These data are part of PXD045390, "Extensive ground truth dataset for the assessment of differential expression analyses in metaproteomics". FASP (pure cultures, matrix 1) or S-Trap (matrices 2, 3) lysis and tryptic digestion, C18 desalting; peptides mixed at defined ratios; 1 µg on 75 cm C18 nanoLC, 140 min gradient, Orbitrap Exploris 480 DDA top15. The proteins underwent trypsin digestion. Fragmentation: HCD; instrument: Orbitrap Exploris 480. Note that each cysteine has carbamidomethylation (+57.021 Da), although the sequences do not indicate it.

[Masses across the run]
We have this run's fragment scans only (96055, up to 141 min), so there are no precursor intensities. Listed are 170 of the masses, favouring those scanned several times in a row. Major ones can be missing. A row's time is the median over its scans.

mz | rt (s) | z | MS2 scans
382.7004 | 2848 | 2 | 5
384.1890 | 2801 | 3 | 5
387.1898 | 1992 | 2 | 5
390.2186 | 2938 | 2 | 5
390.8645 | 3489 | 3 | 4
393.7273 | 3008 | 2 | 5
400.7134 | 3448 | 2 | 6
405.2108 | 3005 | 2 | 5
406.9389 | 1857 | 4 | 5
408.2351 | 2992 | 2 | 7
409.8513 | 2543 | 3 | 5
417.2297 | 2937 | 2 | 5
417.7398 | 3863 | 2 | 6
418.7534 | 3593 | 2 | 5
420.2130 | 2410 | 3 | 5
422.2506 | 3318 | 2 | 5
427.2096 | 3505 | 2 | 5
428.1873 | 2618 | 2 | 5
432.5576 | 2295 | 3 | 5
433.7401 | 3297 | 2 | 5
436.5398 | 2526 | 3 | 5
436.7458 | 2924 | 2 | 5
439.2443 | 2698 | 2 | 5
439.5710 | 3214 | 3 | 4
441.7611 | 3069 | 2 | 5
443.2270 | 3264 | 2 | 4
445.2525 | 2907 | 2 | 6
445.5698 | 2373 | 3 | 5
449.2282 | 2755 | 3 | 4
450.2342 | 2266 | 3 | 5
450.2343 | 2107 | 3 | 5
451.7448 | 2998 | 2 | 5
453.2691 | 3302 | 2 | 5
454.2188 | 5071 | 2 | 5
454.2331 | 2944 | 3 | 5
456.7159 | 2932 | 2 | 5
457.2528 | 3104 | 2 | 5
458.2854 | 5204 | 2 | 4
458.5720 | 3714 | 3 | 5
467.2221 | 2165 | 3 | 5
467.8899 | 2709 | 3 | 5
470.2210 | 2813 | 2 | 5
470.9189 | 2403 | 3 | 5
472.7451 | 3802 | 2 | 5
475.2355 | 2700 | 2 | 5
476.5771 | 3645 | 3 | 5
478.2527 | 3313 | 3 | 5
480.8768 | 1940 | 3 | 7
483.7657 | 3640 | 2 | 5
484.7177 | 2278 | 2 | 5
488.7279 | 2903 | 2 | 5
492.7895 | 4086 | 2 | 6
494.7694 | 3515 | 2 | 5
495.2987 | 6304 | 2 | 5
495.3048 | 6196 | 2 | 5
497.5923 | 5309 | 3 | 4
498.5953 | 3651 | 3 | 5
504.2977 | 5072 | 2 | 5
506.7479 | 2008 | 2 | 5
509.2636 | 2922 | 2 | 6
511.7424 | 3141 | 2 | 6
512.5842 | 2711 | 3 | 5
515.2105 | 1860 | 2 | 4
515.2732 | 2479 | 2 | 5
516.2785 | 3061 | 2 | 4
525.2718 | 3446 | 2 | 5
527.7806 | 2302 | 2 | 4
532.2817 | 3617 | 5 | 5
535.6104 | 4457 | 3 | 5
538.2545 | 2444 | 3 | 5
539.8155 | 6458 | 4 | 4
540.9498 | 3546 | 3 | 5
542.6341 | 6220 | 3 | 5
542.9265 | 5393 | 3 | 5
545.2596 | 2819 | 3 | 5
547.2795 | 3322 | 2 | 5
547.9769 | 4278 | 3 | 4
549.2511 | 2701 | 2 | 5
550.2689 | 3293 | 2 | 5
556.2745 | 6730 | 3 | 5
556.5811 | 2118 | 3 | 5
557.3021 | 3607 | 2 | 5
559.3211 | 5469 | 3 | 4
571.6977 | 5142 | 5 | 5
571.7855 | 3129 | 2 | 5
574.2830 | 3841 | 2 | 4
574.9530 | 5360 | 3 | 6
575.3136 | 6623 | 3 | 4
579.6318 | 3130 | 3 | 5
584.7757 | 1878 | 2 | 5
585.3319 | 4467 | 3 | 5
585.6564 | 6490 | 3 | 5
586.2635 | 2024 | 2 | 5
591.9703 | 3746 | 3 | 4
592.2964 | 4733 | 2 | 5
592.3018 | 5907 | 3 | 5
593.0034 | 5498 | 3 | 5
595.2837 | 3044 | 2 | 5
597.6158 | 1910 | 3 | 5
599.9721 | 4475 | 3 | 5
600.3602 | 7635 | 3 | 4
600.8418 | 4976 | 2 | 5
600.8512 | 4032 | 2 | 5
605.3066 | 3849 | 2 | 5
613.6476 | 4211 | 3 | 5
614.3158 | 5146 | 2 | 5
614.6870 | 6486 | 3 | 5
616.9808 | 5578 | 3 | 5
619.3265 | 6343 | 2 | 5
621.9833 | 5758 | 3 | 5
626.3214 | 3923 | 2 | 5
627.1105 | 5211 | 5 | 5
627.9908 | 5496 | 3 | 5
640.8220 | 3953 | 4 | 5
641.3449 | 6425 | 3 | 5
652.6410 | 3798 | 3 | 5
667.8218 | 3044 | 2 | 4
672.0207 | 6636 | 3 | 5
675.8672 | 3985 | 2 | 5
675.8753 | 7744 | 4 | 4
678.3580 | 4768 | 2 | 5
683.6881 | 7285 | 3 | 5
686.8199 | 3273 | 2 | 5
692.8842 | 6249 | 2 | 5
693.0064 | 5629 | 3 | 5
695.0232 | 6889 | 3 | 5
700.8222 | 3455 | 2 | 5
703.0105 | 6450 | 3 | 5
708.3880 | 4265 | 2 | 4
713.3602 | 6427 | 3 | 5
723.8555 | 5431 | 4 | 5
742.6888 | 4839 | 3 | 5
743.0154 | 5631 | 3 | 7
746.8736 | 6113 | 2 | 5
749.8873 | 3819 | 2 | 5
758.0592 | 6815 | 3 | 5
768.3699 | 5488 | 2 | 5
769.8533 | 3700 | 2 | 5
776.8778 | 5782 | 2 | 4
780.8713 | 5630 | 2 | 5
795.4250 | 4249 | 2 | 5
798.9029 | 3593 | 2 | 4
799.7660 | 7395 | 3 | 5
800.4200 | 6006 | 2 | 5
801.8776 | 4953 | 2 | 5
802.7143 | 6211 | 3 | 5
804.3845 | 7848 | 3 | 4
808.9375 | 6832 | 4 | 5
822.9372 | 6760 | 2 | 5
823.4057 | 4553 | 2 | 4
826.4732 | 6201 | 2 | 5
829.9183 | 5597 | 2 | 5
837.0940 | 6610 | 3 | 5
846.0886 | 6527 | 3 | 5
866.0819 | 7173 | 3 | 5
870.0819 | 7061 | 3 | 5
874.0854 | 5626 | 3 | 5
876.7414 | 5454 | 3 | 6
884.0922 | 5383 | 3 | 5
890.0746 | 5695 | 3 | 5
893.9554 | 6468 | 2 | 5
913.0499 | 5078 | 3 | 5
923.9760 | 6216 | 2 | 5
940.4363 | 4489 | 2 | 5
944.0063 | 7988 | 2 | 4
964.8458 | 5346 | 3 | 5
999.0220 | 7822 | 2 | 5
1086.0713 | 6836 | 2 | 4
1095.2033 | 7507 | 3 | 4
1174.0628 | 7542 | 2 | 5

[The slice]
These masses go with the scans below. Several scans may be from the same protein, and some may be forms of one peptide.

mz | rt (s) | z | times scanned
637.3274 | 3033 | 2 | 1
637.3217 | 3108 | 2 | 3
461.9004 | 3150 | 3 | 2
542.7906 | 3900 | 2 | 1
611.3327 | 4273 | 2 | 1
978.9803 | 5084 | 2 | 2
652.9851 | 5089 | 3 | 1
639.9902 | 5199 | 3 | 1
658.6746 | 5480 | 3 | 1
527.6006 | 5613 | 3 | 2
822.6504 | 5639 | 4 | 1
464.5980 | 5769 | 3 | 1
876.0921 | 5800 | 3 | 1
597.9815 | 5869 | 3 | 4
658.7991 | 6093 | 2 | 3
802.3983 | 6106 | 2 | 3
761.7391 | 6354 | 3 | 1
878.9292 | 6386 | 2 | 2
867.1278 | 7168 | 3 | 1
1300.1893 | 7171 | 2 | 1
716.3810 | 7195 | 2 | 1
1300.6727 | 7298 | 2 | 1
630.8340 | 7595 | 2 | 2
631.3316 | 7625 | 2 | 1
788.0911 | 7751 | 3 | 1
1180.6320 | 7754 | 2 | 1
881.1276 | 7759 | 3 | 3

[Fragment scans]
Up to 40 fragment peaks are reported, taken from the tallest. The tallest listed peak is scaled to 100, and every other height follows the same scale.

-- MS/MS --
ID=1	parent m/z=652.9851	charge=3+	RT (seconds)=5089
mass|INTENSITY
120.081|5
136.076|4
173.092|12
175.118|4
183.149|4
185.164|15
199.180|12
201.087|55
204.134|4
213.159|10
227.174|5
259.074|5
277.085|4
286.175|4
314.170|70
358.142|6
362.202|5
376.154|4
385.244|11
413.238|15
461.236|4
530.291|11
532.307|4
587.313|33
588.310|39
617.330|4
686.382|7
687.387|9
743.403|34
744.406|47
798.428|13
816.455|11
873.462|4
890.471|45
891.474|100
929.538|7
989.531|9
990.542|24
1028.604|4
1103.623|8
Rank 1: VINYPEQDEAPLPGQMR, very likely
Source protein: 2-oxoglutarate-dependent ethylene/succinate-forming enzyme (pRL120173, Q1M4T5, Rhizobium johnstonii)
Peak annotations:
m/z 587.31: b5
m/z 185.16: a2
m/z 798.43: y7
m/z 213.16: b2
m/z 136.08: imm Y
m/z 175.12: y1
Another precursor seems to contribute: AELVFGVGPAGTGK/2 at m/z 651.86, with b2 201.09, y2 204.13, b3 314.17, y4 362.20, b4 413.24, y6 530.29, b6 617.33, y8 686.38, y9 743.40, y10 890.47

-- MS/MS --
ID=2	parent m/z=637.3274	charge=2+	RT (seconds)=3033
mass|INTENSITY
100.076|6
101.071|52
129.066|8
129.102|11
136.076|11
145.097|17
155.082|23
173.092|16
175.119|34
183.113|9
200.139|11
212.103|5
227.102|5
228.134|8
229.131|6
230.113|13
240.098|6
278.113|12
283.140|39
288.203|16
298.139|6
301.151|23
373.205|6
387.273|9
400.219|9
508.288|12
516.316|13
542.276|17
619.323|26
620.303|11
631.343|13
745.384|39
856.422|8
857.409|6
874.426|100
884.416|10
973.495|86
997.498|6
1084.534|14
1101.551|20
Rank 1: ATQVENDEVLR, very likely
Source protein: DnaK suppressor protein (RL1870, Q1MI46, Rhizobium johnstonii)
Peak annotations:
m/z 874.43: y7
m/z 973.50: y8
m/z 101.07: imm Q
m/z 283.14: b3-H2O
m/z 745.38: y6
m/z 175.12: y1
m/z 155.08: b2-H2O
m/z 301.15: b3
m/z 1101.55: y9
m/z 542.28: y9-H2O²⁺
m/z 145.10: a2
m/z 288.20: y2
m/z 173.09: b2
m/z 1084.53: y9-NH3
m/z 631.34: y5
m/z 230.11: int(TQ)
m/z 516.32: y4
m/z 200.14: int(QV-CO)
m/z 400.22: b4
m/z 387.27: y3
m/z 856.42: y7-H2O
m/z 228.13: int(QV)
m/z 857.41: y7-NH3
m/z 212.10: int(TQ-H2O)

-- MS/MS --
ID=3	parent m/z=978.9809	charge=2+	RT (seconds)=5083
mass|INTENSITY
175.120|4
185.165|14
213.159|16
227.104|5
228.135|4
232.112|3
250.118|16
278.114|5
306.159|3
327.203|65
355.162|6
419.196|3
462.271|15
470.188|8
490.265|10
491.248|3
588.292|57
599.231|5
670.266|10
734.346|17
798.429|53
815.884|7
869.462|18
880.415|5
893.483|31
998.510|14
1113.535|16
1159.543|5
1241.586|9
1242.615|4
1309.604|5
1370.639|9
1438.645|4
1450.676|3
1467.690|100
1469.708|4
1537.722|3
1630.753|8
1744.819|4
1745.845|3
The same neutral mass as scan 1, in a different charge state and at about the same time. Shared peaks include that scan's b2, y1 and y7.
Rank 1: VINYPEQDEAPLPGQMR, near certain
Source protein: 2-oxoglutarate-dependent ethylene/succinate-forming enzyme (pRL120173, Q1M4T5, Rhizobium johnstonii)
Peak annotations:
m/z 1467.69: y13
m/z 327.20: b3
m/z 588.29: y5
m/z 798.43: y7
m/z 869.46: y8
m/z 734.35: y13²⁺
m/z 250.12: int(NY-CO)
m/z 1113.54: y10
m/z 213.16: b2
m/z 462.27: a4
m/z 185.17: a2
m/z 998.51: y9
m/z 670.27: int(PEQDEA)
m/z 490.27: b4
m/z 1241.59: y11
m/z 1370.64: y12
m/z 1630.75: y14
m/z 470.19: int(PEQD)
m/z 815.88: y14²⁺
m/z 355.16: int(PEQ)
m/z 278.11: int(NY)
m/z 599.23: int(PEQDE)
m/z 227.10: int(PE)
m/z 228.14: int(IN)
m/z 175.12: y1
m/z 306.16: y2
m/z 1450.68: y13-NH3

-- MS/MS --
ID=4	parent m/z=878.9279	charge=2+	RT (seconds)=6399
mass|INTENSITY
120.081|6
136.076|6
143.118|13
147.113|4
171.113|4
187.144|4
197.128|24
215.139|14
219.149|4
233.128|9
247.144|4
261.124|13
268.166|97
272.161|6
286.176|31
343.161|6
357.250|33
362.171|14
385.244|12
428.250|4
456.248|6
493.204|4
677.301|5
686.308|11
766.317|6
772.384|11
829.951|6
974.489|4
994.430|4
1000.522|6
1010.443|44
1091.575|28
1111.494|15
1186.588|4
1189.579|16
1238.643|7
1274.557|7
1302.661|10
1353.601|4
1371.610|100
Rank 1: LTAVPYTPFCIDCAK at M+1, near certain
Source protein: DnaK suppressor protein (RL1870, Q1MI46, Rhizobium johnstonii)
Peak annotations:
m/z 1371.61: y11
m/z 268.17: b3-H2O
m/z 1010.44: y8
m/z 357.25: a4
m/z 286.18: b3
m/z 197.13: b2-H2O
m/z 1111.49: y9
m/z 362.17: int(PYT)
m/z 215.14: b2
m/z 261.12: int(PY)
m/z 143.12: int(AV-CO)
m/z 385.24: b4
m/z 686.31: y11²⁺
m/z 233.13: int(PY-CO)
m/z 1274.56: y10
m/z 766.32: y6
m/z 272.16: int(TAV)
m/z 120.08: imm F
m/z 136.08: imm Y
m/z 677.30: y11-H2O²⁺
m/z 187.14: a2
m/z 1353.60: y11-H2O
m/z 493.20: y4
m/z 147.11: y1
m/z 171.11: int(AV)

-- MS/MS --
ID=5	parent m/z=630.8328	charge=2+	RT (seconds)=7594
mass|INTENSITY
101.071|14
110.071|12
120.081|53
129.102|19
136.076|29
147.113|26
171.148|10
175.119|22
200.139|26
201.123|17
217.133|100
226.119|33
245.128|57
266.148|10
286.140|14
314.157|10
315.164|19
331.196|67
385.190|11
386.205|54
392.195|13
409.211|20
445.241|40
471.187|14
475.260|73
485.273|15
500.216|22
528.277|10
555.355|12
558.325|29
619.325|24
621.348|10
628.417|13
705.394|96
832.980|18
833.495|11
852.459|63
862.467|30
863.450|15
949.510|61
Rank 1: (pyro)-QSIPFFLNPSK, near certain
Source protein: 2-oxoglutarate-dependent ethylene/succinate-forming enzyme (pRL120173, Q1M4T5, Rhizobium johnstonii)
Peak annotations:
m/z 217.13: int(PF-CO)
m/z 705.39: y6
m/z 475.26: y8²⁺
m/z 331.20: y3
m/z 852.46: y7
m/z 949.51: y8
m/z 245.13: int(PF)
m/z 120.08: imm F
m/z 445.24: y4
m/z 558.33: y5
m/z 147.11: y1
m/z 619.33: int(PFFLN)
m/z 409.21: b4
m/z 129.10: y1-H2O
m/z 201.12: int(SI)
m/z 101.07: imm Q
m/z 392.20: int(PFF)

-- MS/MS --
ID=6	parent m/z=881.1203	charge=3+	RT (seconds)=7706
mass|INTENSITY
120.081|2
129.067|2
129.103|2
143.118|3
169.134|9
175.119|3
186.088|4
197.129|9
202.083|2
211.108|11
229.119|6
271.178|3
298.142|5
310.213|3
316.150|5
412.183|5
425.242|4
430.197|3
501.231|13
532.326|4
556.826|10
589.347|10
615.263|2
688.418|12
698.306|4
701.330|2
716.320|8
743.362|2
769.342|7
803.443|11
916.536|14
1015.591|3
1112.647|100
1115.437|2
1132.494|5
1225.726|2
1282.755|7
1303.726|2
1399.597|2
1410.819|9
Rank 1: (ac)-SVSNANTASSNGVGAGIPVIDVGPFIR, near certain
Source protein: 2-oxoglutarate-dependent ethylene/succinate-forming enzyme (pRL120173, Q1M4T5, Rhizobium johnstonii)
Peak annotations:
m/z 1112.65: y10
m/z 916.54: y8
m/z 501.23: b5
m/z 688.42: y6
m/z 803.44: y7
m/z 211.11: b2-H2O
m/z 556.83: y10²⁺
m/z 589.35: y5
m/z 197.13: int(PV)
m/z 169.13: int(PV-CO)
m/z 1410.82: y14
m/z 716.32: b7
m/z 769.34: b8-H2O
m/z 1282.76: y12
m/z 229.12: b2
m/z 1132.49: b12
m/z 316.15: b3
m/z 412.18: b4-H2O
m/z 298.14: b3-H2O
m/z 698.31: b7-H2O
m/z 425.24: int(PVID)
m/z 532.33: y4
m/z 186.09: int(NA)
m/z 271.18: y2-NH3
m/z 175.12: y1
m/z 1015.59: y9
m/z 430.20: b4
m/z 310.21: int(IPV)
m/z 1399.60: b16-NH3
m/z 202.08: int(SN)
m/z 1225.73: y11
m/z 615.26: b6
m/z 129.07: int(GA)
m/z 120.08: imm F

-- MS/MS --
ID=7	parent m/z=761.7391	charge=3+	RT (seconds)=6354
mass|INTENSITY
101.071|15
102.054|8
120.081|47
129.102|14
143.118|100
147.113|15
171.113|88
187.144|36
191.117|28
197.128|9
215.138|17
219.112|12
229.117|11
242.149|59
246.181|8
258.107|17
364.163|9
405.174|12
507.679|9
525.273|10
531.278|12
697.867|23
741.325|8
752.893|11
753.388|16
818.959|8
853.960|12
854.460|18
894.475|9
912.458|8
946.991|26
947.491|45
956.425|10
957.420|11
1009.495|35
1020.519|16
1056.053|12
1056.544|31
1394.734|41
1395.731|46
Rank 1: no confident match

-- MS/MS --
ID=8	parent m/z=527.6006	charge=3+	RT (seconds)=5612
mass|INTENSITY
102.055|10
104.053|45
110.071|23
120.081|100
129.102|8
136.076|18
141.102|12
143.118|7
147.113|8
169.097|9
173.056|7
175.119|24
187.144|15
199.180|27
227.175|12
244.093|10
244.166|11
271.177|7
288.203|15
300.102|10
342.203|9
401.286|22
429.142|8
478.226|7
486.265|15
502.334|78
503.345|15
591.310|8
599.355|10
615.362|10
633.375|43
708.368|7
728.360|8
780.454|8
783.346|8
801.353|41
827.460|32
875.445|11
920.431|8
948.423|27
Rank 1: AGVHTDYGFMTILR, very likely
Source protein: 2-oxoglutarate-dependent ethylene/succinate-forming enzyme (pRL120173, Q1M4T5, Rhizobium johnstonii)
Peak annotations:
m/z 120.08: imm F
m/z 502.33: y4
m/z 104.05: imm M
m/z 633.38: y5
m/z 801.35: b8
m/z 948.42: b9
m/z 175.12: y1
m/z 110.07: imm H
m/z 401.29: y3
m/z 136.08: imm Y
m/z 288.20: y2
m/z 615.36: y5-H2O
m/z 783.35: b8-H2O
m/z 920.43: a9
m/z 271.18: y2-NH3
Another precursor seems to contribute: LLDLLGNAPK/2 at m/z 527.32, with y1 147.11, b2 227.18, y2 244.17, b3 342.20, y5 486.27, y6 599.36, y8 827.46

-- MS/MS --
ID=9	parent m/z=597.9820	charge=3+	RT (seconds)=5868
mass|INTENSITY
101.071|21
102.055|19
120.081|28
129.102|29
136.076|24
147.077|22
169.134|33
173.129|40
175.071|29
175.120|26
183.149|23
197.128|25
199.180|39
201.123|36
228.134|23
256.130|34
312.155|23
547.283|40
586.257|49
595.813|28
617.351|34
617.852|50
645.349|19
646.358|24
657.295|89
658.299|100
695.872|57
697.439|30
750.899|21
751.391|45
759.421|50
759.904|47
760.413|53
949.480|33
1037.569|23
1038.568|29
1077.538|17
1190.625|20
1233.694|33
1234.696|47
Rank 1: SSVQTVLQTMKDDLAR, near certain
Source protein: DnaK suppressor protein (RL1870, Q1MI46, Rhizobium johnstonii)
Peak annotations:
m/z 695.87: y12²⁺
m/z 759.90: y13²⁺
m/z 751.39: y13-NH3²⁺
m/z 256.13: b3-H2O
m/z 949.48: y8
m/z 175.07: b2
m/z 595.81: y10²⁺
m/z 175.12: y1
m/z 147.08: a2
m/z 750.90: y13-H2O²⁺
m/z 101.07: imm Q
m/z 1190.63: y10
m/z 645.35: y11²⁺
m/z 1077.54: y9

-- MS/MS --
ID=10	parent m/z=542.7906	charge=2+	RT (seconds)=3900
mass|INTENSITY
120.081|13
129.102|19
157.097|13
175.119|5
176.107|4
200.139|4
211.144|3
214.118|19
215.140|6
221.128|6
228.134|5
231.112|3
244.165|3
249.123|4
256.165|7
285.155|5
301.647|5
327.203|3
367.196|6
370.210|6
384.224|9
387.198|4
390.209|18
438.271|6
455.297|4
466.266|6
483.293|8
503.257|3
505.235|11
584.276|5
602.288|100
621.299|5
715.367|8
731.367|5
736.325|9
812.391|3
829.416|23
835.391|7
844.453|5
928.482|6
Rank 1: unidentified

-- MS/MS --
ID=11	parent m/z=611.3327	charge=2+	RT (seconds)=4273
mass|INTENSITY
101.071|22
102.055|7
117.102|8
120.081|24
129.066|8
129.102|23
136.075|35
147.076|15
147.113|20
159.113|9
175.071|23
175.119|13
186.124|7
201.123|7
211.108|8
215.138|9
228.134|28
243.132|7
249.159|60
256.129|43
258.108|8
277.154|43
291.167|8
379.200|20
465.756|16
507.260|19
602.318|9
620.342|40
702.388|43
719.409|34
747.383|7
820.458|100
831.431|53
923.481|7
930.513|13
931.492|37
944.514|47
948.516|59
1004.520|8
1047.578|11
Against scan 9, the neutral mass is about 570.27 Da lighter. Shared peaks include scan 9's b2. Moved by the same mass: scan 9's y8 to 379.20 (y3 here), y9 to 507.26 (y4 here), y10 to 620.34 (y5 here).
Rank 1: SSVQTVLQTMK, very likely
Source protein: DnaK suppressor protein (RL1870, Q1MI46, Rhizobium johnstonii)
Peak annotations:
m/z 820.46: y7
m/z 948.52: y8
m/z 256.13: b3-H2O
m/z 702.39: y6-NH3
m/z 620.34: y5
m/z 931.49: y8-NH3
m/z 719.41: y6
m/z 228.13: int(VQ)
m/z 175.07: b2
m/z 129.10: y1-H2O
m/z 101.07: imm Q
m/z 379.20: y3
m/z 147.11: y1
m/z 507.26: y4
m/z 465.76: y8-H2O²⁺
m/z 147.08: a2
m/z 930.51: y8-H2O
m/z 1047.58: y9
m/z 602.32: b6
m/z 201.12: int(TV)

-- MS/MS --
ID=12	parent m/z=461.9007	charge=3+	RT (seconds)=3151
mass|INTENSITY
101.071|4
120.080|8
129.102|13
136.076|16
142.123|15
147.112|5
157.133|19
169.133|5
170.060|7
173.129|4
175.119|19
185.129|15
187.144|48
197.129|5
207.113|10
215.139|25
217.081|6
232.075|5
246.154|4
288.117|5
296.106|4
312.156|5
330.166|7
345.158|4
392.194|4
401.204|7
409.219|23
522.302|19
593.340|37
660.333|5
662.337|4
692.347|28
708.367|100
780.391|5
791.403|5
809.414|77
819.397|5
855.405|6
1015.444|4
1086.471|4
Rank 1: IAIACYPEGHPR, very likely; alternatively IALACYPEGHPR, long shot
Mass alone cannot separate the I and L versions.
Source protein: Methylenetetrahydrofolate reductase (pRL90256, Q1M8V4, Rhizobium johnstonii)
Peak annotations, assuming the first:
m/z 692.35: b6
m/z 157.13: a2
m/z 175.12: y1
m/z 136.08: imm Y
m/z 185.13: b2
m/z 855.41: y7
m/z 1015.44: y8
m/z 1086.47: y9
Another precursor seems to contribute: ITDAIYAR/2 at m/z 461.75, with b2 215.14, y2 246.15, b3 330.17, b4 401.20, y3 409.22, y4 522.30, y5 593.34, y6 708.37, y7 809.41

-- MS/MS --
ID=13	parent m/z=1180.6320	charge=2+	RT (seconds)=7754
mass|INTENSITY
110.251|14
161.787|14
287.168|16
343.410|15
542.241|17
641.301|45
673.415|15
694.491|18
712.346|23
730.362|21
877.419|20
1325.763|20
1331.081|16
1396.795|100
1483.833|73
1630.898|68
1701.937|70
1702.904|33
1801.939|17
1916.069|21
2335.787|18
Rank 1: GTGVMGGVAFSPLAEEALAATLGIK, toss-up
Source protein: 2-oxoglutarate-dependent ethylene/succinate-forming enzyme (pRL120173, Q1M4T5, Rhizobium johnstonii), if the peptide is right
Peak annotations:
m/z 1396.80: y14
m/z 1483.83: y15
m/z 1701.94: y17
m/z 1630.90: y16
m/z 641.30: b8-H2O
m/z 712.35: b9-H2O
m/z 877.42: b10
m/z 542.24: b7-H2O
m/z 673.42: y7

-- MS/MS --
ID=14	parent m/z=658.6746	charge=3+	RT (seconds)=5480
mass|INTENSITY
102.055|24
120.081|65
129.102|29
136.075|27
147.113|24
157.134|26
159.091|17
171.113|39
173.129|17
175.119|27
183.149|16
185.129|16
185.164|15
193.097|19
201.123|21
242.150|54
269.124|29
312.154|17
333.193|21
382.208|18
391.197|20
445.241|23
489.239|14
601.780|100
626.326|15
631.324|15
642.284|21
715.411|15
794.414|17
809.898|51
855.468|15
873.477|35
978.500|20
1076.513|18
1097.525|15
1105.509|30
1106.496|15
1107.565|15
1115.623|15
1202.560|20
Rank 1: LGAIGADLSVALEKDSEER at M+1, likely
Source protein: DnaK suppressor protein (RL1870, Q1MI46, Rhizobium johnstonii), if the peptide is right
Peak annotations:
m/z 242.15: b3
m/z 809.90: y15²⁺
m/z 171.11: b2
m/z 175.12: y1
m/z 102.06: imm E
m/z 1076.51: y9

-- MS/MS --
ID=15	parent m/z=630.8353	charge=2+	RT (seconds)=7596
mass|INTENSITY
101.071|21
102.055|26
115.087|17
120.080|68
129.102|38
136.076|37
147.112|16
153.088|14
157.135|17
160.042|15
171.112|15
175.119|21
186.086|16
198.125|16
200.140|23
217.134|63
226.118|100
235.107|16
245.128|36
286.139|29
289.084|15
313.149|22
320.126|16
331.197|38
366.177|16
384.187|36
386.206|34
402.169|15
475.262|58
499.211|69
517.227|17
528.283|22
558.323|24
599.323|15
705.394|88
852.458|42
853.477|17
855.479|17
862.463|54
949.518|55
The same precursor as scan 5 and at about the same time. The peaks in common include scan 5's y1, y3, y5, y6, y7, y8 and y8²⁺.
Rank 1: (pyro)-QSIPFFLNPSK, near certain
Source protein: 2-oxoglutarate-dependent ethylene/succinate-forming enzyme (pRL120173, Q1M4T5, Rhizobium johnstonii)
Peak annotations:
m/z 705.39: y6
m/z 120.08: imm F
m/z 475.26: y8²⁺
m/z 949.52: y8
m/z 852.46: y7
m/z 331.20: y3
m/z 129.10: y1-H2O
m/z 558.32: y5
m/z 101.07: imm Q
m/z 147.11: y1

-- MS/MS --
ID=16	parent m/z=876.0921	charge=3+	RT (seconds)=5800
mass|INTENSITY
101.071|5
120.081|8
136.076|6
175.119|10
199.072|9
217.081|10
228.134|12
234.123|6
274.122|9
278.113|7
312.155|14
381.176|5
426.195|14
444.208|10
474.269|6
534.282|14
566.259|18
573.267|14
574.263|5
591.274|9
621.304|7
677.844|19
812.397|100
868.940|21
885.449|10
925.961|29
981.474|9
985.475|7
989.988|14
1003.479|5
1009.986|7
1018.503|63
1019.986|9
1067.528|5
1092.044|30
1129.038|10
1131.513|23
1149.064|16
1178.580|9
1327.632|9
Rank 1: ESLNFGQNLPGDTWPNRPEGIER, near certain
Source protein: 2-oxoglutarate-dependent ethylene/succinate-forming enzyme (pRL120173, Q1M4T5, Rhizobium johnstonii)
Peak annotations:
m/z 812.40: y14²⁺
m/z 1018.50: y18²⁺
m/z 1092.04: y19²⁺
m/z 925.96: y16²⁺
m/z 868.94: y15²⁺
m/z 677.84: y11²⁺
m/z 1149.06: y20²⁺
m/z 312.16: b3-H2O
m/z 573.27: b5-H2O
m/z 534.28: y9²⁺
m/z 989.99: y17²⁺
m/z 426.20: b4-H2O
m/z 228.13: int(LN)
m/z 217.08: b2
m/z 444.21: b4
m/z 175.12: y1
m/z 199.07: b2-H2O
m/z 591.27: b5
m/z 981.47: y17-NH3²⁺
m/z 120.08: imm F
m/z 985.48: b9-H2O
m/z 1009.99: y18-NH3²⁺
m/z 474.27: y4
m/z 1003.48: b9
m/z 101.07: imm Q

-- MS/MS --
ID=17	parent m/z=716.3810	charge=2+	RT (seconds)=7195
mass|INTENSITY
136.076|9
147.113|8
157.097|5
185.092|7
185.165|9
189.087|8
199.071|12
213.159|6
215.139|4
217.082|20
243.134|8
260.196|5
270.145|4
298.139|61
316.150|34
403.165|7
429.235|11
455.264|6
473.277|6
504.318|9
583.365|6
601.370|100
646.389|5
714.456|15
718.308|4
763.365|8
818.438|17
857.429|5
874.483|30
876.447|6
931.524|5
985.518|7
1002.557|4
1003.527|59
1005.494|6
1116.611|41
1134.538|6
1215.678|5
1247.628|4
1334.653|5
Rank 1: DTVIECLPPFLK, near certain
Source protein: 2-oxoglutarate-dependent ethylene/succinate-forming enzyme (pRL120173, Q1M4T5, Rhizobium johnstonii)
Peak annotations:
m/z 601.37: y5
m/z 298.14: b3-H2O
m/z 1003.53: y8
m/z 1116.61: y9
m/z 316.15: b3
m/z 874.48: y7
m/z 217.08: b2
m/z 714.46: y6
m/z 199.07: b2-H2O
m/z 429.24: b4
m/z 185.17: int(VI-CO)
m/z 504.32: y4
m/z 243.13: int(IE)
m/z 189.09: a2
m/z 147.11: y1
m/z 985.52: y8-H2O
m/z 403.17: int(IEC)
m/z 455.26: int(LPPF)
m/z 213.16: int(VI)
m/z 260.20: y2
m/z 1215.68: y10
m/z 215.14: int(IE-CO)
m/z 718.31: b6
Another precursor seems to contribute: TAEVLGIDPSYAIGDSGILTR/3 at m/z 716.71, with y6 646.39, y8 818.44, y9 931.52, y10 1002.56

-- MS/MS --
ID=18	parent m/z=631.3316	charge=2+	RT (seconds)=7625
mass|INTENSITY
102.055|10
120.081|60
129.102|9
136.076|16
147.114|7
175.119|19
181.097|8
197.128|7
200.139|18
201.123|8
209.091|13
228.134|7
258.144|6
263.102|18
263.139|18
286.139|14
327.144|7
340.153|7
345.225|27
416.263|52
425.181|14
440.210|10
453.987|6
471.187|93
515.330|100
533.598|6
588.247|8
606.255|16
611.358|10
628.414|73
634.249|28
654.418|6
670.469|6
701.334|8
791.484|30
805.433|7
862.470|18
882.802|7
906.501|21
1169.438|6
Rank 1: (pyro)-QPFDYIVAGLR, near certain
Source protein: DUF1800 domain-containing protein (RL2935, Q1MF49, Rhizobium johnstonii)
Peak annotations:
m/z 515.33: y5
m/z 471.19: b4
m/z 628.41: y6
m/z 120.08: imm F
m/z 416.26: y4
m/z 791.48: y7
m/z 634.25: b5
m/z 345.23: y3
m/z 906.50: y8
m/z 175.12: y1
m/z 263.10: int(FD)
m/z 136.08: imm Y
m/z 606.26: a5
m/z 209.09: b2
m/z 181.10: a2
m/z 228.13: int(VAG)

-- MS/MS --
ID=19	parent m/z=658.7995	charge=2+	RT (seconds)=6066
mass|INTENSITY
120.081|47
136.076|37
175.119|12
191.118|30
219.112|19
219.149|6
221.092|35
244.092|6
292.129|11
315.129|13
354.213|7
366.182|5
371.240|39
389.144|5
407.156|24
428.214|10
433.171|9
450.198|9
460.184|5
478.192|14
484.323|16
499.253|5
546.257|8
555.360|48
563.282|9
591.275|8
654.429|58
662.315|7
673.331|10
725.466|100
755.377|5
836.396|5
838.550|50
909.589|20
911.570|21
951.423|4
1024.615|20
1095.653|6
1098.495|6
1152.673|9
Rank 1: AFFDYPQDWK, very likely
Source protein: 2-oxoglutarate-dependent ethylene/succinate-forming enzyme (pRL120173, Q1M4T5, Rhizobium johnstonii)
Peak annotations:
m/z 120.08: imm F
m/z 136.08: imm Y
m/z 191.12: a2
m/z 219.11: b2
m/z 673.33: y5
m/z 1098.50: y8
m/z 366.18: b3
m/z 836.40: y6
m/z 951.42: y7
Another precursor seems to contribute: YGADALAVAIPVR/2 at m/z 658.37, with y1 175.12, b2 221.09, b3 292.13, y3 371.24, b4 407.16, b5 478.19, y4 484.32, y5 555.36, b6 591.28, y6 654.43, b7 662.32, y7 725.47, y8 838.55, y9 909.59, y10 1024.62, y11 1095.65, y12 1152.67

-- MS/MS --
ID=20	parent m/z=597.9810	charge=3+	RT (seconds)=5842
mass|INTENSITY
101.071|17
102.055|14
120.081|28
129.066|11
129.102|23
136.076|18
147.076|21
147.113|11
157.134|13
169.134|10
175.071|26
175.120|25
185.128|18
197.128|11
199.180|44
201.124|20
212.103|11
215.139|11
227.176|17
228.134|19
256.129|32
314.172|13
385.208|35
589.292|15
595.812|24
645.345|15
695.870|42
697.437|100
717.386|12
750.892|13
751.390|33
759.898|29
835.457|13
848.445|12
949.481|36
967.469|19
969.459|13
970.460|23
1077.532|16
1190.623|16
The same precursor as scan 9 and at about the same time. Recurring here: that scan's y1, y8, y9, y10, y10²⁺, y11²⁺, y12²⁺ and y13²⁺.
Rank 1: SSVQTVLQTMKDDLAR, near certain
Source protein: DnaK suppressor protein (RL1870, Q1MI46, Rhizobium johnstonii)
Peak annotations:
m/z 695.87: y12²⁺
m/z 949.48: y8
m/z 751.39: y13-NH3²⁺
m/z 256.13: b3-H2O
m/z 759.90: y13²⁺
m/z 175.07: b2
m/z 175.12: y1
m/z 595.81: y10²⁺
m/z 147.08: a2
m/z 201.12: int(TV)
m/z 228.13: int(VQ)
m/z 185.13: int(LA)
m/z 101.07: imm Q
m/z 1190.62: y10
m/z 1077.53: y9
m/z 589.29: y5
m/z 645.35: y11²⁺
m/z 157.13: int(LA-CO)
m/z 750.89: y13-H2O²⁺
m/z 717.39: y6

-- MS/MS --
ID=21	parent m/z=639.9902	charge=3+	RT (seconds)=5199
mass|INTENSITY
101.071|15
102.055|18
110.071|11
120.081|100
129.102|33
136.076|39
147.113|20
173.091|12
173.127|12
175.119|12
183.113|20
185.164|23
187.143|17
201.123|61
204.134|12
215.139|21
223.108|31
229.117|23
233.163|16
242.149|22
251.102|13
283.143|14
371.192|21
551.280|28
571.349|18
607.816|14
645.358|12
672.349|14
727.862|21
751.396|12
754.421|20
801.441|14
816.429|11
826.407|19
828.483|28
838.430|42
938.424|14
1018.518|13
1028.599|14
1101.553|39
Rank 1: GGAKYEPITYGEYIDLK at M+1, long shot
Source protein: 2-oxoglutarate-dependent ethylene/succinate-forming enzyme (pRL120173, Q1M4T5, Rhizobium johnstonii), if the peptide is right
Peak annotations:
m/z 136.08: imm Y
m/z 1101.55: y9
m/z 129.10: y1-H2O
m/z 551.28: y9²⁺
m/z 147.11: y1
m/z 102.06: imm E
m/z 607.82: y10²⁺
m/z 816.43: b8

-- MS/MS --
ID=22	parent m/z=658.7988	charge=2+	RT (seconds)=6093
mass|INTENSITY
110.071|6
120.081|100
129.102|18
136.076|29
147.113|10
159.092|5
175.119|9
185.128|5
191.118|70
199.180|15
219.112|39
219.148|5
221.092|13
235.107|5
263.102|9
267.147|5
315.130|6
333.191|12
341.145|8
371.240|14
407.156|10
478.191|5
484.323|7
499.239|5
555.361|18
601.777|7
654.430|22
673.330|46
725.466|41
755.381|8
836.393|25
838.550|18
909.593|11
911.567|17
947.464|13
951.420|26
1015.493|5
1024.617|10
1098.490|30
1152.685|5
Same precursor as scan 19 and at about the same time. Shared peaks include scan 19's b2, y5, y6, y7 and y8.
Rank 1: AFFDYPQDWK, near certain
Source protein: 2-oxoglutarate-dependent ethylene/succinate-forming enzyme (pRL120173, Q1M4T5, Rhizobium johnstonii)
Peak annotations:
m/z 120.08: imm F
m/z 191.12: a2
m/z 673.33: y5
m/z 219.11: b2
m/z 1098.49: y8
m/z 136.08: imm Y
m/z 951.42: y7
m/z 836.39: y6
m/z 129.10: y1-H2O
m/z 333.19: y2
m/z 147.11: y1
m/z 263.10: int(FD)
m/z 341.15: int(PQD)
m/z 235.11: int(FD-CO)
m/z 159.09: imm W
Another precursor seems to contribute: YGADALAVAIPVR/2 at m/z 658.37, with y1 175.12, b2 221.09, y3 371.24, b4 407.16, b5 478.19, y4 484.32, y5 555.36, y6 654.43, y7 725.47, y8 838.55, y9 909.59, y10 1024.62

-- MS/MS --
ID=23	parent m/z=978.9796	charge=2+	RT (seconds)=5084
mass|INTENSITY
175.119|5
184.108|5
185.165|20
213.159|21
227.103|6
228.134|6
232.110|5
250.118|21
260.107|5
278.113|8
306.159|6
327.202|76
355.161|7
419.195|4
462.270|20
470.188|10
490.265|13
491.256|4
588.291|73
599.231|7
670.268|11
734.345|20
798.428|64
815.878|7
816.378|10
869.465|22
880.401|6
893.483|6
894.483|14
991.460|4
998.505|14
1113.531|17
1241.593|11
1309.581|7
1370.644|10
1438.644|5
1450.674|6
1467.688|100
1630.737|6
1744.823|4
Same precursor as scan 3 and at about the same time. Recurring here: scan 3's y9, y10, y11, y12, y13, y13²⁺, y14 and y14²⁺.
Rank 1: VINYPEQDEAPLPGQMR, near certain
Source protein: 2-oxoglutarate-dependent ethylene/succinate-forming enzyme (pRL120173, Q1M4T5, Rhizobium johnstonii)
Peak annotations:
m/z 1467.69: y13
m/z 327.20: b3
m/z 588.29: y5
m/z 798.43: y7
m/z 869.47: y8
m/z 250.12: int(NY-CO)
m/z 213.16: b2
m/z 462.27: a4
m/z 734.35: y13²⁺
m/z 185.17: a2
m/z 1113.53: y10
m/z 998.51: y9
m/z 490.27: b4
m/z 670.27: int(PEQDEA)
m/z 1241.59: y11
m/z 1370.64: y12
m/z 470.19: int(PEQD)
m/z 816.38: y14²⁺+i
m/z 278.11: int(NY)
m/z 355.16: int(PEQ)
m/z 815.88: y14²⁺
m/z 599.23: int(PEQDE)
m/z 1630.74: y14
m/z 227.10: int(PE)
m/z 1450.67: y13-NH3
m/z 306.16: y2
m/z 228.13: int(IN)
m/z 260.11: int(QM)
m/z 175.12: y1
m/z 232.11: int(QM-CO)

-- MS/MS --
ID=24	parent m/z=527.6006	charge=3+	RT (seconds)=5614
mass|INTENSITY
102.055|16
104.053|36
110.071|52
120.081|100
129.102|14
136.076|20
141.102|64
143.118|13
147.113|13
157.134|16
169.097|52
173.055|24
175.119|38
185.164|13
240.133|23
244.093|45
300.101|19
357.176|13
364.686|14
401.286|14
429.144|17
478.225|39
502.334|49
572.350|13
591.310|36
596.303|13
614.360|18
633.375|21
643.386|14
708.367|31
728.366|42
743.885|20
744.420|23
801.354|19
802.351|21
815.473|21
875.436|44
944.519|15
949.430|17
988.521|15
The same precursor as scan 8 and at about the same time. The peaks in common include scan 8's b8, y1, y3, y4 and y5.
Rank 1: AGVHTDYGFMTILR, very likely
Source protein: 2-oxoglutarate-dependent ethylene/succinate-forming enzyme (pRL120173, Q1M4T5, Rhizobium johnstonii)
Peak annotations:
m/z 120.08: imm F
m/z 110.07: imm H
m/z 502.33: y4
m/z 175.12: y1
m/z 104.05: imm M
m/z 633.38: y5
m/z 136.08: imm Y
m/z 801.35: b8
m/z 401.29: y3

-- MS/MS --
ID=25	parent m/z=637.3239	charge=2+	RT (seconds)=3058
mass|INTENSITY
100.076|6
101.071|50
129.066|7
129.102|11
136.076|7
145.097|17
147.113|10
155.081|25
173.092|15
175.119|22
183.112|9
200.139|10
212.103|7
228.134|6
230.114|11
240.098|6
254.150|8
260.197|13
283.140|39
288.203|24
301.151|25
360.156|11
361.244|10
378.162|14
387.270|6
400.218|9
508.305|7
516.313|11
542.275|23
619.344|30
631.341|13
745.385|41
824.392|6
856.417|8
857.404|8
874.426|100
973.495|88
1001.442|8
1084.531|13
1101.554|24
Same precursor as scan 2 and at about the same time. The peaks in common include scan 2's y2, y3, y4, y5, y6, y7, y8 and y9.
Rank 1: ATQVENDEVLR, near certain
Source protein: DnaK suppressor protein (RL1870, Q1MI46, Rhizobium johnstonii)
Peak annotations:
m/z 874.43: y7
m/z 973.50: y8
m/z 101.07: imm Q
m/z 745.39: y6
m/z 283.14: b3-H2O
m/z 155.08: b2-H2O
m/z 301.15: b3
m/z 288.20: y2
m/z 1101.55: y9
m/z 542.28: y9-H2O²⁺
m/z 175.12: y1
m/z 145.10: a2
m/z 173.09: b2
m/z 1084.53: y9-NH3
m/z 631.34: y5
m/z 516.31: y4
m/z 230.11: int(TQ)
m/z 200.14: int(QV-CO)
m/z 400.22: b4
m/z 857.40: y7-NH3
m/z 856.42: y7-H2O
m/z 212.10: int(TQ-H2O)
m/z 387.27: y3
m/z 228.13: int(QV)

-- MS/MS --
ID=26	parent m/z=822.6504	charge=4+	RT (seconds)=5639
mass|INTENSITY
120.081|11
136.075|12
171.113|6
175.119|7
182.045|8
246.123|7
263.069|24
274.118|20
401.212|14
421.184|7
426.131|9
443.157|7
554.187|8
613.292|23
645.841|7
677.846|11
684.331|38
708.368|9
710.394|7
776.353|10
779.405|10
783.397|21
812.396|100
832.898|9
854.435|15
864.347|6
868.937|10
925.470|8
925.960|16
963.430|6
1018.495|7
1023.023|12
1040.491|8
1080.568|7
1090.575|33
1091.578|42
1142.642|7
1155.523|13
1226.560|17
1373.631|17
Relative to scan 16, this peptide measures about 661.32 Da heavier. Shared peaks include that scan's y1, y11²⁺, y14²⁺, y15²⁺, y16²⁺ and y18²⁺.
Rank 1: TPGDYKESLNFGQNLPGDTWPNRPEGIER, toss-up
Source protein: 2-oxoglutarate-dependent ethylene/succinate-forming enzyme (pRL120173, Q1M4T5, Rhizobium johnstonii), if the peptide is right
Peak annotations:
m/z 812.40: y14²⁺
m/z 925.96: y16²⁺
m/z 136.08: imm Y
m/z 120.08: imm F
m/z 677.85: y11²⁺
m/z 868.94: y15²⁺
m/z 776.35: b14²⁺
m/z 832.90: b15²⁺
m/z 175.12: y1
m/z 1018.50: y18²⁺
m/z 171.11: a2

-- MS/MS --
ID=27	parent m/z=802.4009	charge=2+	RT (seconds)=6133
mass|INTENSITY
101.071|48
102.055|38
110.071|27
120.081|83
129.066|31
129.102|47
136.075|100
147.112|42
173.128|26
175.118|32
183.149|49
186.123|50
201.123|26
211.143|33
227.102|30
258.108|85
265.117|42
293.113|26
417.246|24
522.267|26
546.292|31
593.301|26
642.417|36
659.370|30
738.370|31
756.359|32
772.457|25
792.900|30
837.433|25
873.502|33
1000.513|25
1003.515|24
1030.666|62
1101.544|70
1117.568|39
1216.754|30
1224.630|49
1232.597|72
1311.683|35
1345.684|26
Rank 1: YEPITYGEYIDLK, very likely
Source protein: 2-oxoglutarate-dependent ethylene/succinate-forming enzyme (pRL120173, Q1M4T5, Rhizobium johnstonii)
Peak annotations:
m/z 136.08: imm Y
m/z 1101.54: y9
m/z 129.10: y1-H2O
m/z 147.11: y1
m/z 265.12: a2
m/z 102.06: imm E
m/z 1311.68: y11
m/z 293.11: b2
m/z 837.43: y7
Another precursor seems to contribute: AGEIDDETLLELER/2 at m/z 801.90, with b2 129.07, y1 175.12, b3 258.11, y3 417.25, y5 659.37, y6 772.46, y7 873.50, y9 1117.57, y10 1232.60, y11 1345.68

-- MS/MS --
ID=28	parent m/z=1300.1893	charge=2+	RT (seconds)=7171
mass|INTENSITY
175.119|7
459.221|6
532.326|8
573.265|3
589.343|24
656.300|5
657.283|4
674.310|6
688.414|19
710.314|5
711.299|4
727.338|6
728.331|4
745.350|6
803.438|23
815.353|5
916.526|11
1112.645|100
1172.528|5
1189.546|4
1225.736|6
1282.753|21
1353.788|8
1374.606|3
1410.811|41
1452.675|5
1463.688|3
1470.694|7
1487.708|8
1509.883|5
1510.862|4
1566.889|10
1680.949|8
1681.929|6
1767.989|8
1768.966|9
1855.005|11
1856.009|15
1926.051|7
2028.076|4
Compared with scan 6, the neutral mass is about 41.98 Da lighter. Shared peaks include scan 6's y5, y6, y7, y8, y10, y11, y12 and y14.
Rank 1: SVSNANTASSNGVGAGIPVIDVGPFIR, very likely
Source protein: 2-oxoglutarate-dependent ethylene/succinate-forming enzyme (pRL120173, Q1M4T5, Rhizobium johnstonii)
Peak annotations:
m/z 1112.65: y10
m/z 1410.81: y14
m/z 589.34: y5
m/z 803.44: y7
m/z 1282.75: y12
m/z 688.41: y6
m/z 1856.01: y19+i
m/z 916.53: y8
m/z 1855.01: y19
m/z 1566.89: y16
m/z 1353.79: y13
m/z 1487.71: b17
m/z 1767.99: y18
m/z 1680.95: y17
m/z 532.33: y4
m/z 175.12: y1
m/z 1926.05: y20
m/z 1470.69: b17-NH3
m/z 674.31: b7
m/z 459.22: b5
m/z 745.35: b8
m/z 727.34: b8-H2O
m/z 1225.74: y11
m/z 1172.53: b13-NH3
m/z 1509.88: y15
m/z 656.30: b7-H2O
m/z 815.35: b9-NH3
m/z 728.33: b8-NH3
m/z 657.28: b7-NH3
m/z 1189.55: b13
m/z 573.27: b6
m/z 1374.61: b16

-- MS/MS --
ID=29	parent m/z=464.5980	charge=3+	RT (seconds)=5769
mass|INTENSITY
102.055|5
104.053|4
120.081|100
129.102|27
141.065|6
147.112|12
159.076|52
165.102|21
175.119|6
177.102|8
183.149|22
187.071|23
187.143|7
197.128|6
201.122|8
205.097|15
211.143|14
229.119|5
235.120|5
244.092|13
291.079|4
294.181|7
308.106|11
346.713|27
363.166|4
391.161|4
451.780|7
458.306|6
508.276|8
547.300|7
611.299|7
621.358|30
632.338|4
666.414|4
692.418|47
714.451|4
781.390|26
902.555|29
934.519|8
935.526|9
Rank 1: DAGFVPIPHIVAR, near certain
Source protein: Methylenetetrahydrofolate reductase (pRL90256, Q1M8V4, Rhizobium johnstonii)
Peak annotations:
m/z 120.08: imm F
m/z 159.08: a2
m/z 692.42: y6
m/z 902.56: y8
m/z 346.71: y6²⁺
m/z 187.07: b2
m/z 183.15: int(PI-CO)
m/z 205.10: int(GF)
m/z 211.14: int(PI)
m/z 244.09: b3
m/z 177.10: int(GF-CO)
m/z 451.78: y8²⁺
m/z 458.31: y4
m/z 175.12: y1
m/z 197.13: int(VP)
m/z 235.12: int(PH)
m/z 391.16: b4
m/z 363.17: a4

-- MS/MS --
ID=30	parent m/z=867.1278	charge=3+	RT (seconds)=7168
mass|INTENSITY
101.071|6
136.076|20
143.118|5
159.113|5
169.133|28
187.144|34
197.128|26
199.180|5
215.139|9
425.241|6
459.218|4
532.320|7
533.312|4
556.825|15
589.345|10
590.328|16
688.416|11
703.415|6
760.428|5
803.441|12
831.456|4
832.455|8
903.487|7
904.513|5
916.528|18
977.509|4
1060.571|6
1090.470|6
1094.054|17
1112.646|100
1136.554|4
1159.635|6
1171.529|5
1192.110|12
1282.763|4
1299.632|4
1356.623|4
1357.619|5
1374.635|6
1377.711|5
Same neutral mass as scan 28, at another charge and at about the same time. Recurring here: that scan's b16, y4, y5, y6, y7, y8, y10 and y12.
Rank 1: SVSNANTASSNGVGAGIPVIDVGPFIR, very likely
Source protein: 2-oxoglutarate-dependent ethylene/succinate-forming enzyme (pRL120173, Q1M4T5, Rhizobium johnstonii)
Peak annotations:
m/z 1112.65: y10
m/z 169.13: int(PV-CO)
m/z 197.13: int(PV)
m/z 916.53: y8
m/z 556.83: y10²⁺
m/z 803.44: y7
m/z 688.42: y6
m/z 589.35: y5
m/z 832.46: y17-NH3²⁺
m/z 532.32: y4
m/z 1090.47: b12
m/z 1374.64: b16
m/z 425.24: int(PVID)
m/z 1171.53: b13-H2O
m/z 159.11: a2
m/z 1357.62: b16-NH3
m/z 1282.76: y12
m/z 1356.62: b16-H2O
m/z 459.22: b5

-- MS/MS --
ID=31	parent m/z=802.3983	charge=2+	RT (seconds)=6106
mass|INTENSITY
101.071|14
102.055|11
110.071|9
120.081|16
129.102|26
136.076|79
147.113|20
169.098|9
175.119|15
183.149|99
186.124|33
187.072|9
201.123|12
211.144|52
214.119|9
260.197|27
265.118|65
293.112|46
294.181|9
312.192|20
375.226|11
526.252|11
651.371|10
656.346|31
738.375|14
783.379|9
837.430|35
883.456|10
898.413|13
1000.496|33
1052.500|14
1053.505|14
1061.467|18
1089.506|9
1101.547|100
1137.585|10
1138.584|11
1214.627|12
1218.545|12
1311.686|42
Same precursor as scan 27 and at about the same time. Shared peaks include that scan's b2, y1, y7, y9 and y11.
Rank 1: YEPITYGEYIDLK, near certain
Source protein: 2-oxoglutarate-dependent ethylene/succinate-forming enzyme (pRL120173, Q1M4T5, Rhizobium johnstonii)
Peak annotations:
m/z 1101.55: y9
m/z 183.15: int(PI-CO)
m/z 136.08: imm Y
m/z 265.12: a2
m/z 211.14: int(PI)
m/z 293.11: b2
m/z 1311.69: y11
m/z 837.43: y7
m/z 1000.50: y8
m/z 656.35: y11²⁺
m/z 260.20: y2
m/z 129.10: y1-H2O
m/z 147.11: y1
m/z 312.19: int(PIT)
m/z 1214.63: y10
m/z 102.06: imm E
m/z 375.23: y3
m/z 651.37: y5
m/z 187.07: int(GE)
m/z 294.18: int(PIT-H2O)

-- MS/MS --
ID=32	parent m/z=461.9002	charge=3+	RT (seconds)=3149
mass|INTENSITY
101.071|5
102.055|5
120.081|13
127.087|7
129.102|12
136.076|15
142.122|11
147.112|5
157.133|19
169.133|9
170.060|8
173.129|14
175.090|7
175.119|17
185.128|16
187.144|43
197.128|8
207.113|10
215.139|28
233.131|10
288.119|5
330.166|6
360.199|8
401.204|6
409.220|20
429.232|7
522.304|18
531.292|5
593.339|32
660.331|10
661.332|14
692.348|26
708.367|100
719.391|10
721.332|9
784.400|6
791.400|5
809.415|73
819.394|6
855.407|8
The same precursor as scan 12 and at about the same time. The peaks in common include scan 12's b2, b6, y1 and y7.
Rank 1: IAIACYPEGHPR, very likely; alternatively IALACYPEGHPR, long shot
Mass alone cannot separate the I and L versions.
Source protein: Methylenetetrahydrofolate reductase (pRL90256, Q1M8V4, Rhizobium johnstonii)
Peak annotations, assuming the first:
m/z 692.35: b6
m/z 157.13: a2
m/z 175.12: y1
m/z 185.13: b2
m/z 136.08: imm Y
m/z 855.41: y7
m/z 102.06: imm E
Another precursor seems to contribute: ITDAIYAR/2 at m/z 461.75, with b2 215.14, b3 330.17, b4 401.20, y3 409.22, y4 522.30, y5 593.34, y6 708.37, y7 809.42

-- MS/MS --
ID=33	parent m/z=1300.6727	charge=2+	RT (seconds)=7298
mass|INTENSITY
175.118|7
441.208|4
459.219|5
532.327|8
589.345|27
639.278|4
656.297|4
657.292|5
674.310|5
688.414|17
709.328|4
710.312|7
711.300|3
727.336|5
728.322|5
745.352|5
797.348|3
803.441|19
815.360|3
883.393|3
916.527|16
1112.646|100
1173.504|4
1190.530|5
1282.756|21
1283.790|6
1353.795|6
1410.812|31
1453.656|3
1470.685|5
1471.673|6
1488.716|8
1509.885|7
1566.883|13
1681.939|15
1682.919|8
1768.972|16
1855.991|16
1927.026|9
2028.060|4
Compared with scan 28, the neutral mass is about 0.97 Da heavier. Shared peaks include that scan's y7, y8, y10, y12, y13, y14, y15 and y16. Moved by the same mass: scan 28's b13 to 1190.53, y17 to 1681.94, y18 to 1768.97, y19 to 1855.99, y20 to 1927.03.
Rank 1: SVSNANTASSN(deam)GVGAGIPVIDVGPFIR, near certain
Source protein: 2-oxoglutarate-dependent ethylene/succinate-forming enzyme (pRL120173, Q1M4T5, Rhizobium johnstonii)
Peak annotations:
m/z 1112.65: y10
m/z 1410.81: y14
m/z 589.35: y5
m/z 1282.76: y12
m/z 803.44: y7
m/z 688.41: y6
m/z 1855.99: y19
m/z 1768.97: y18
m/z 916.53: y8
m/z 1681.94: y17
m/z 1566.88: y16
m/z 1927.03: y20
m/z 1488.72: b17
m/z 532.33: y4
m/z 1509.89: y15
m/z 175.12: y1
m/z 1471.67: b17-NH3
m/z 1353.80: y13
m/z 745.35: b8
m/z 674.31: b7
m/z 459.22: b5
m/z 657.29: b7-NH3
m/z 727.34: b8-H2O
m/z 1470.69: b17-H2O
m/z 728.32: b8-NH3
m/z 1190.53: b13
m/z 656.30: b7-H2O
m/z 2028.06: y21
m/z 1173.50: b13-NH3
m/z 441.21: b5-H2O
m/z 815.36: b9-NH3

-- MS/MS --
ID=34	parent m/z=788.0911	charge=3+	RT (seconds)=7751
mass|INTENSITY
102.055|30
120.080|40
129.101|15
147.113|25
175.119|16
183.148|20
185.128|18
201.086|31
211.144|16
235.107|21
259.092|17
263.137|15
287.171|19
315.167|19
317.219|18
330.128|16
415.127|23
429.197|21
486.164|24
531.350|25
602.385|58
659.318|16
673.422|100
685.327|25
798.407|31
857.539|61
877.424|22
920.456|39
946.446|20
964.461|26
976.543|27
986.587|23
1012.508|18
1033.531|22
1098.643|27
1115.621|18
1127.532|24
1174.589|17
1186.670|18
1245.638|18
Rank 1: GTGVMGGVAFSPLAEEALAATLGIK at M+2, near certain
Source protein: 2-oxoglutarate-dependent ethylene/succinate-forming enzyme (pRL120173, Q1M4T5, Rhizobium johnstonii)
Peak annotations:
m/z 673.42: y7
m/z 857.54: y9
m/z 602.39: y6
m/z 120.08: imm F
m/z 201.09: int(AE)
m/z 102.06: imm E
m/z 964.46: b11
m/z 531.35: y5
m/z 147.11: y1
m/z 986.59: y10
m/z 877.42: b10
m/z 235.11: int(FS)
m/z 183.15: int(PL-CO)
m/z 946.45: b11-H2O
m/z 315.17: b4
m/z 287.17: a4
m/z 1115.62: y11
m/z 317.22: y3
m/z 1245.64: b14
m/z 185.13: int(LA)
m/z 1186.67: y12
m/z 1174.59: b13
m/z 259.09: int(EE)
m/z 659.32: b8
m/z 211.14: int(PL)
m/z 330.13: int(AEE)
m/z 129.10: y1-H2O

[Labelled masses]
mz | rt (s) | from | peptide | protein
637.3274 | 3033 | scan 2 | ATQVENDEVLR | DnaK suppressor protein (Q1MI46)
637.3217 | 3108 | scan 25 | ATQVENDEVLR | DnaK suppressor protein (Q1MI46)
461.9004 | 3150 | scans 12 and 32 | IAIACYPEGHPR | Methylenetetrahydrofolate reductase (Q1M8V4)
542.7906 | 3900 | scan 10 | unknown | -
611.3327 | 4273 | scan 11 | SSVQTVLQTMK | DnaK suppressor protein (Q1MI46)
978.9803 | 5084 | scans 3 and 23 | VINYPEQDEAPLPGQMR | 2-oxoglutarate-dependent ethylene/succinate-forming enzyme (Q1M4T5)
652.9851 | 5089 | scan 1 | VINYPEQDEAPLPGQMR | 2-oxoglutarate-dependent ethylene/succinate-forming enzyme (Q1M4T5)
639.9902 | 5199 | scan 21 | GGAKYEPITYGEYIDLK at M+1 (only a guess) | 2-oxoglutarate-dependent ethylene/succinate-forming enzyme (Q1M4T5), if the peptide is right
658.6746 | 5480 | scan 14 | LGAIGADLSVALEKDSEER at M+1 (uncertain) | DnaK suppressor protein (Q1MI46), if the peptide is right
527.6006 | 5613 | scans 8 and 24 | AGVHTDYGFMTILR | 2-oxoglutarate-dependent ethylene/succinate-forming enzyme (Q1M4T5)
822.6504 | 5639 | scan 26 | TPGDYKESLNFGQNLPGDTWPNRPEGIER (uncertain) | 2-oxoglutarate-dependent ethylene/succinate-forming enzyme (Q1M4T5), if the peptide is right
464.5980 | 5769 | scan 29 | DAGFVPIPHIVAR | Methylenetetrahydrofolate reductase (Q1M8V4)
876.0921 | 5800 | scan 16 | ESLNFGQNLPGDTWPNRPEGIER | 2-oxoglutarate-dependent ethylene/succinate-forming enzyme (Q1M4T5)
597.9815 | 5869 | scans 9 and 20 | SSVQTVLQTMKDDLAR | DnaK suppressor protein (Q1MI46)
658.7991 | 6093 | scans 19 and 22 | AFFDYPQDWK | 2-oxoglutarate-dependent ethylene/succinate-forming enzyme (Q1M4T5)
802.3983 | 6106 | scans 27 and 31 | YEPITYGEYIDLK | 2-oxoglutarate-dependent ethylene/succinate-forming enzyme (Q1M4T5)
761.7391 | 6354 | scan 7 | unknown | -
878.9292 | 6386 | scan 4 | LTAVPYTPFCIDCAK at M+1 | DnaK suppressor protein (Q1MI46)
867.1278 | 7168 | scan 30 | SVSNANTASSNGVGAGIPVIDVGPFIR | 2-oxoglutarate-dependent ethylene/succinate-forming enzyme (Q1M4T5)
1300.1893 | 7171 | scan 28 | SVSNANTASSNGVGAGIPVIDVGPFIR | 2-oxoglutarate-dependent ethylene/succinate-forming enzyme (Q1M4T5)
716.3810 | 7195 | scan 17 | DTVIECLPPFLK | 2-oxoglutarate-dependent ethylene/succinate-forming enzyme (Q1M4T5)
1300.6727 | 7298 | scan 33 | SVSNANTASSN(deam)GVGAGIPVIDVGPFIR | 2-oxoglutarate-dependent ethylene/succinate-forming enzyme (Q1M4T5)
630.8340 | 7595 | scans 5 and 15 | (pyro)-QSIPFFLNPSK | 2-oxoglutarate-dependent ethylene/succinate-forming enzyme (Q1M4T5)
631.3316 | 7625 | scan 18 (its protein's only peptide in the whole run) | (pyro)-QPFDYIVAGLR | DUF1800 domain-containing protein (Q1MF49) (rests on one peptide)
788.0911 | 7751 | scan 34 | GTGVMGGVAFSPLAEEALAATLGIK at M+2 | 2-oxoglutarate-dependent ethylene/succinate-forming enzyme (Q1M4T5)
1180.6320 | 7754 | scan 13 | GTGVMGGVAFSPLAEEALAATLGIK (uncertain) | 2-oxoglutarate-dependent ethylene/succinate-forming enzyme (Q1M4T5), if the peptide is right
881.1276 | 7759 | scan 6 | (ac)-SVSNANTASSNGVGAGIPVIDVGPFIR | 2-oxoglutarate-dependent ethylene/succinate-forming enzyme (Q1M4T5)

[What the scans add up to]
- Scans 1, 3, 5, 6, 8, 15, 16, 17, 19, 22, 23, 24, 27, 28, 30, 31, 33 and 34: 9 peptides of 2-oxoglutarate-dependent ethylene/succinate-forming enzyme (pRL120173, Q1M4T5, Rhizobium johnstonii). These scans cover residues 2-28, 71-80, 86-110, 117-139, 183-213, 277-299 and 304-316 of its 324 residues. Scans 13, 21 and 26 may belong here too.
- Scans 2, 4, 9, 11, 20 and 25: 4 peptides of DnaK suppressor protein (RL1870, Q1MI46, Rhizobium johnstonii). These scans cover residues 4-19, 40-50 and 90-104 of its 107 residues. Scan 14 may belong here too.
- Scans 12, 29 and 32: 2 peptides of Methylenetetrahydrofolate reductase (pRL90256, Q1M8V4, Rhizobium johnstonii). These scans cover residues 69-81 and 139-150 of its 291 residues.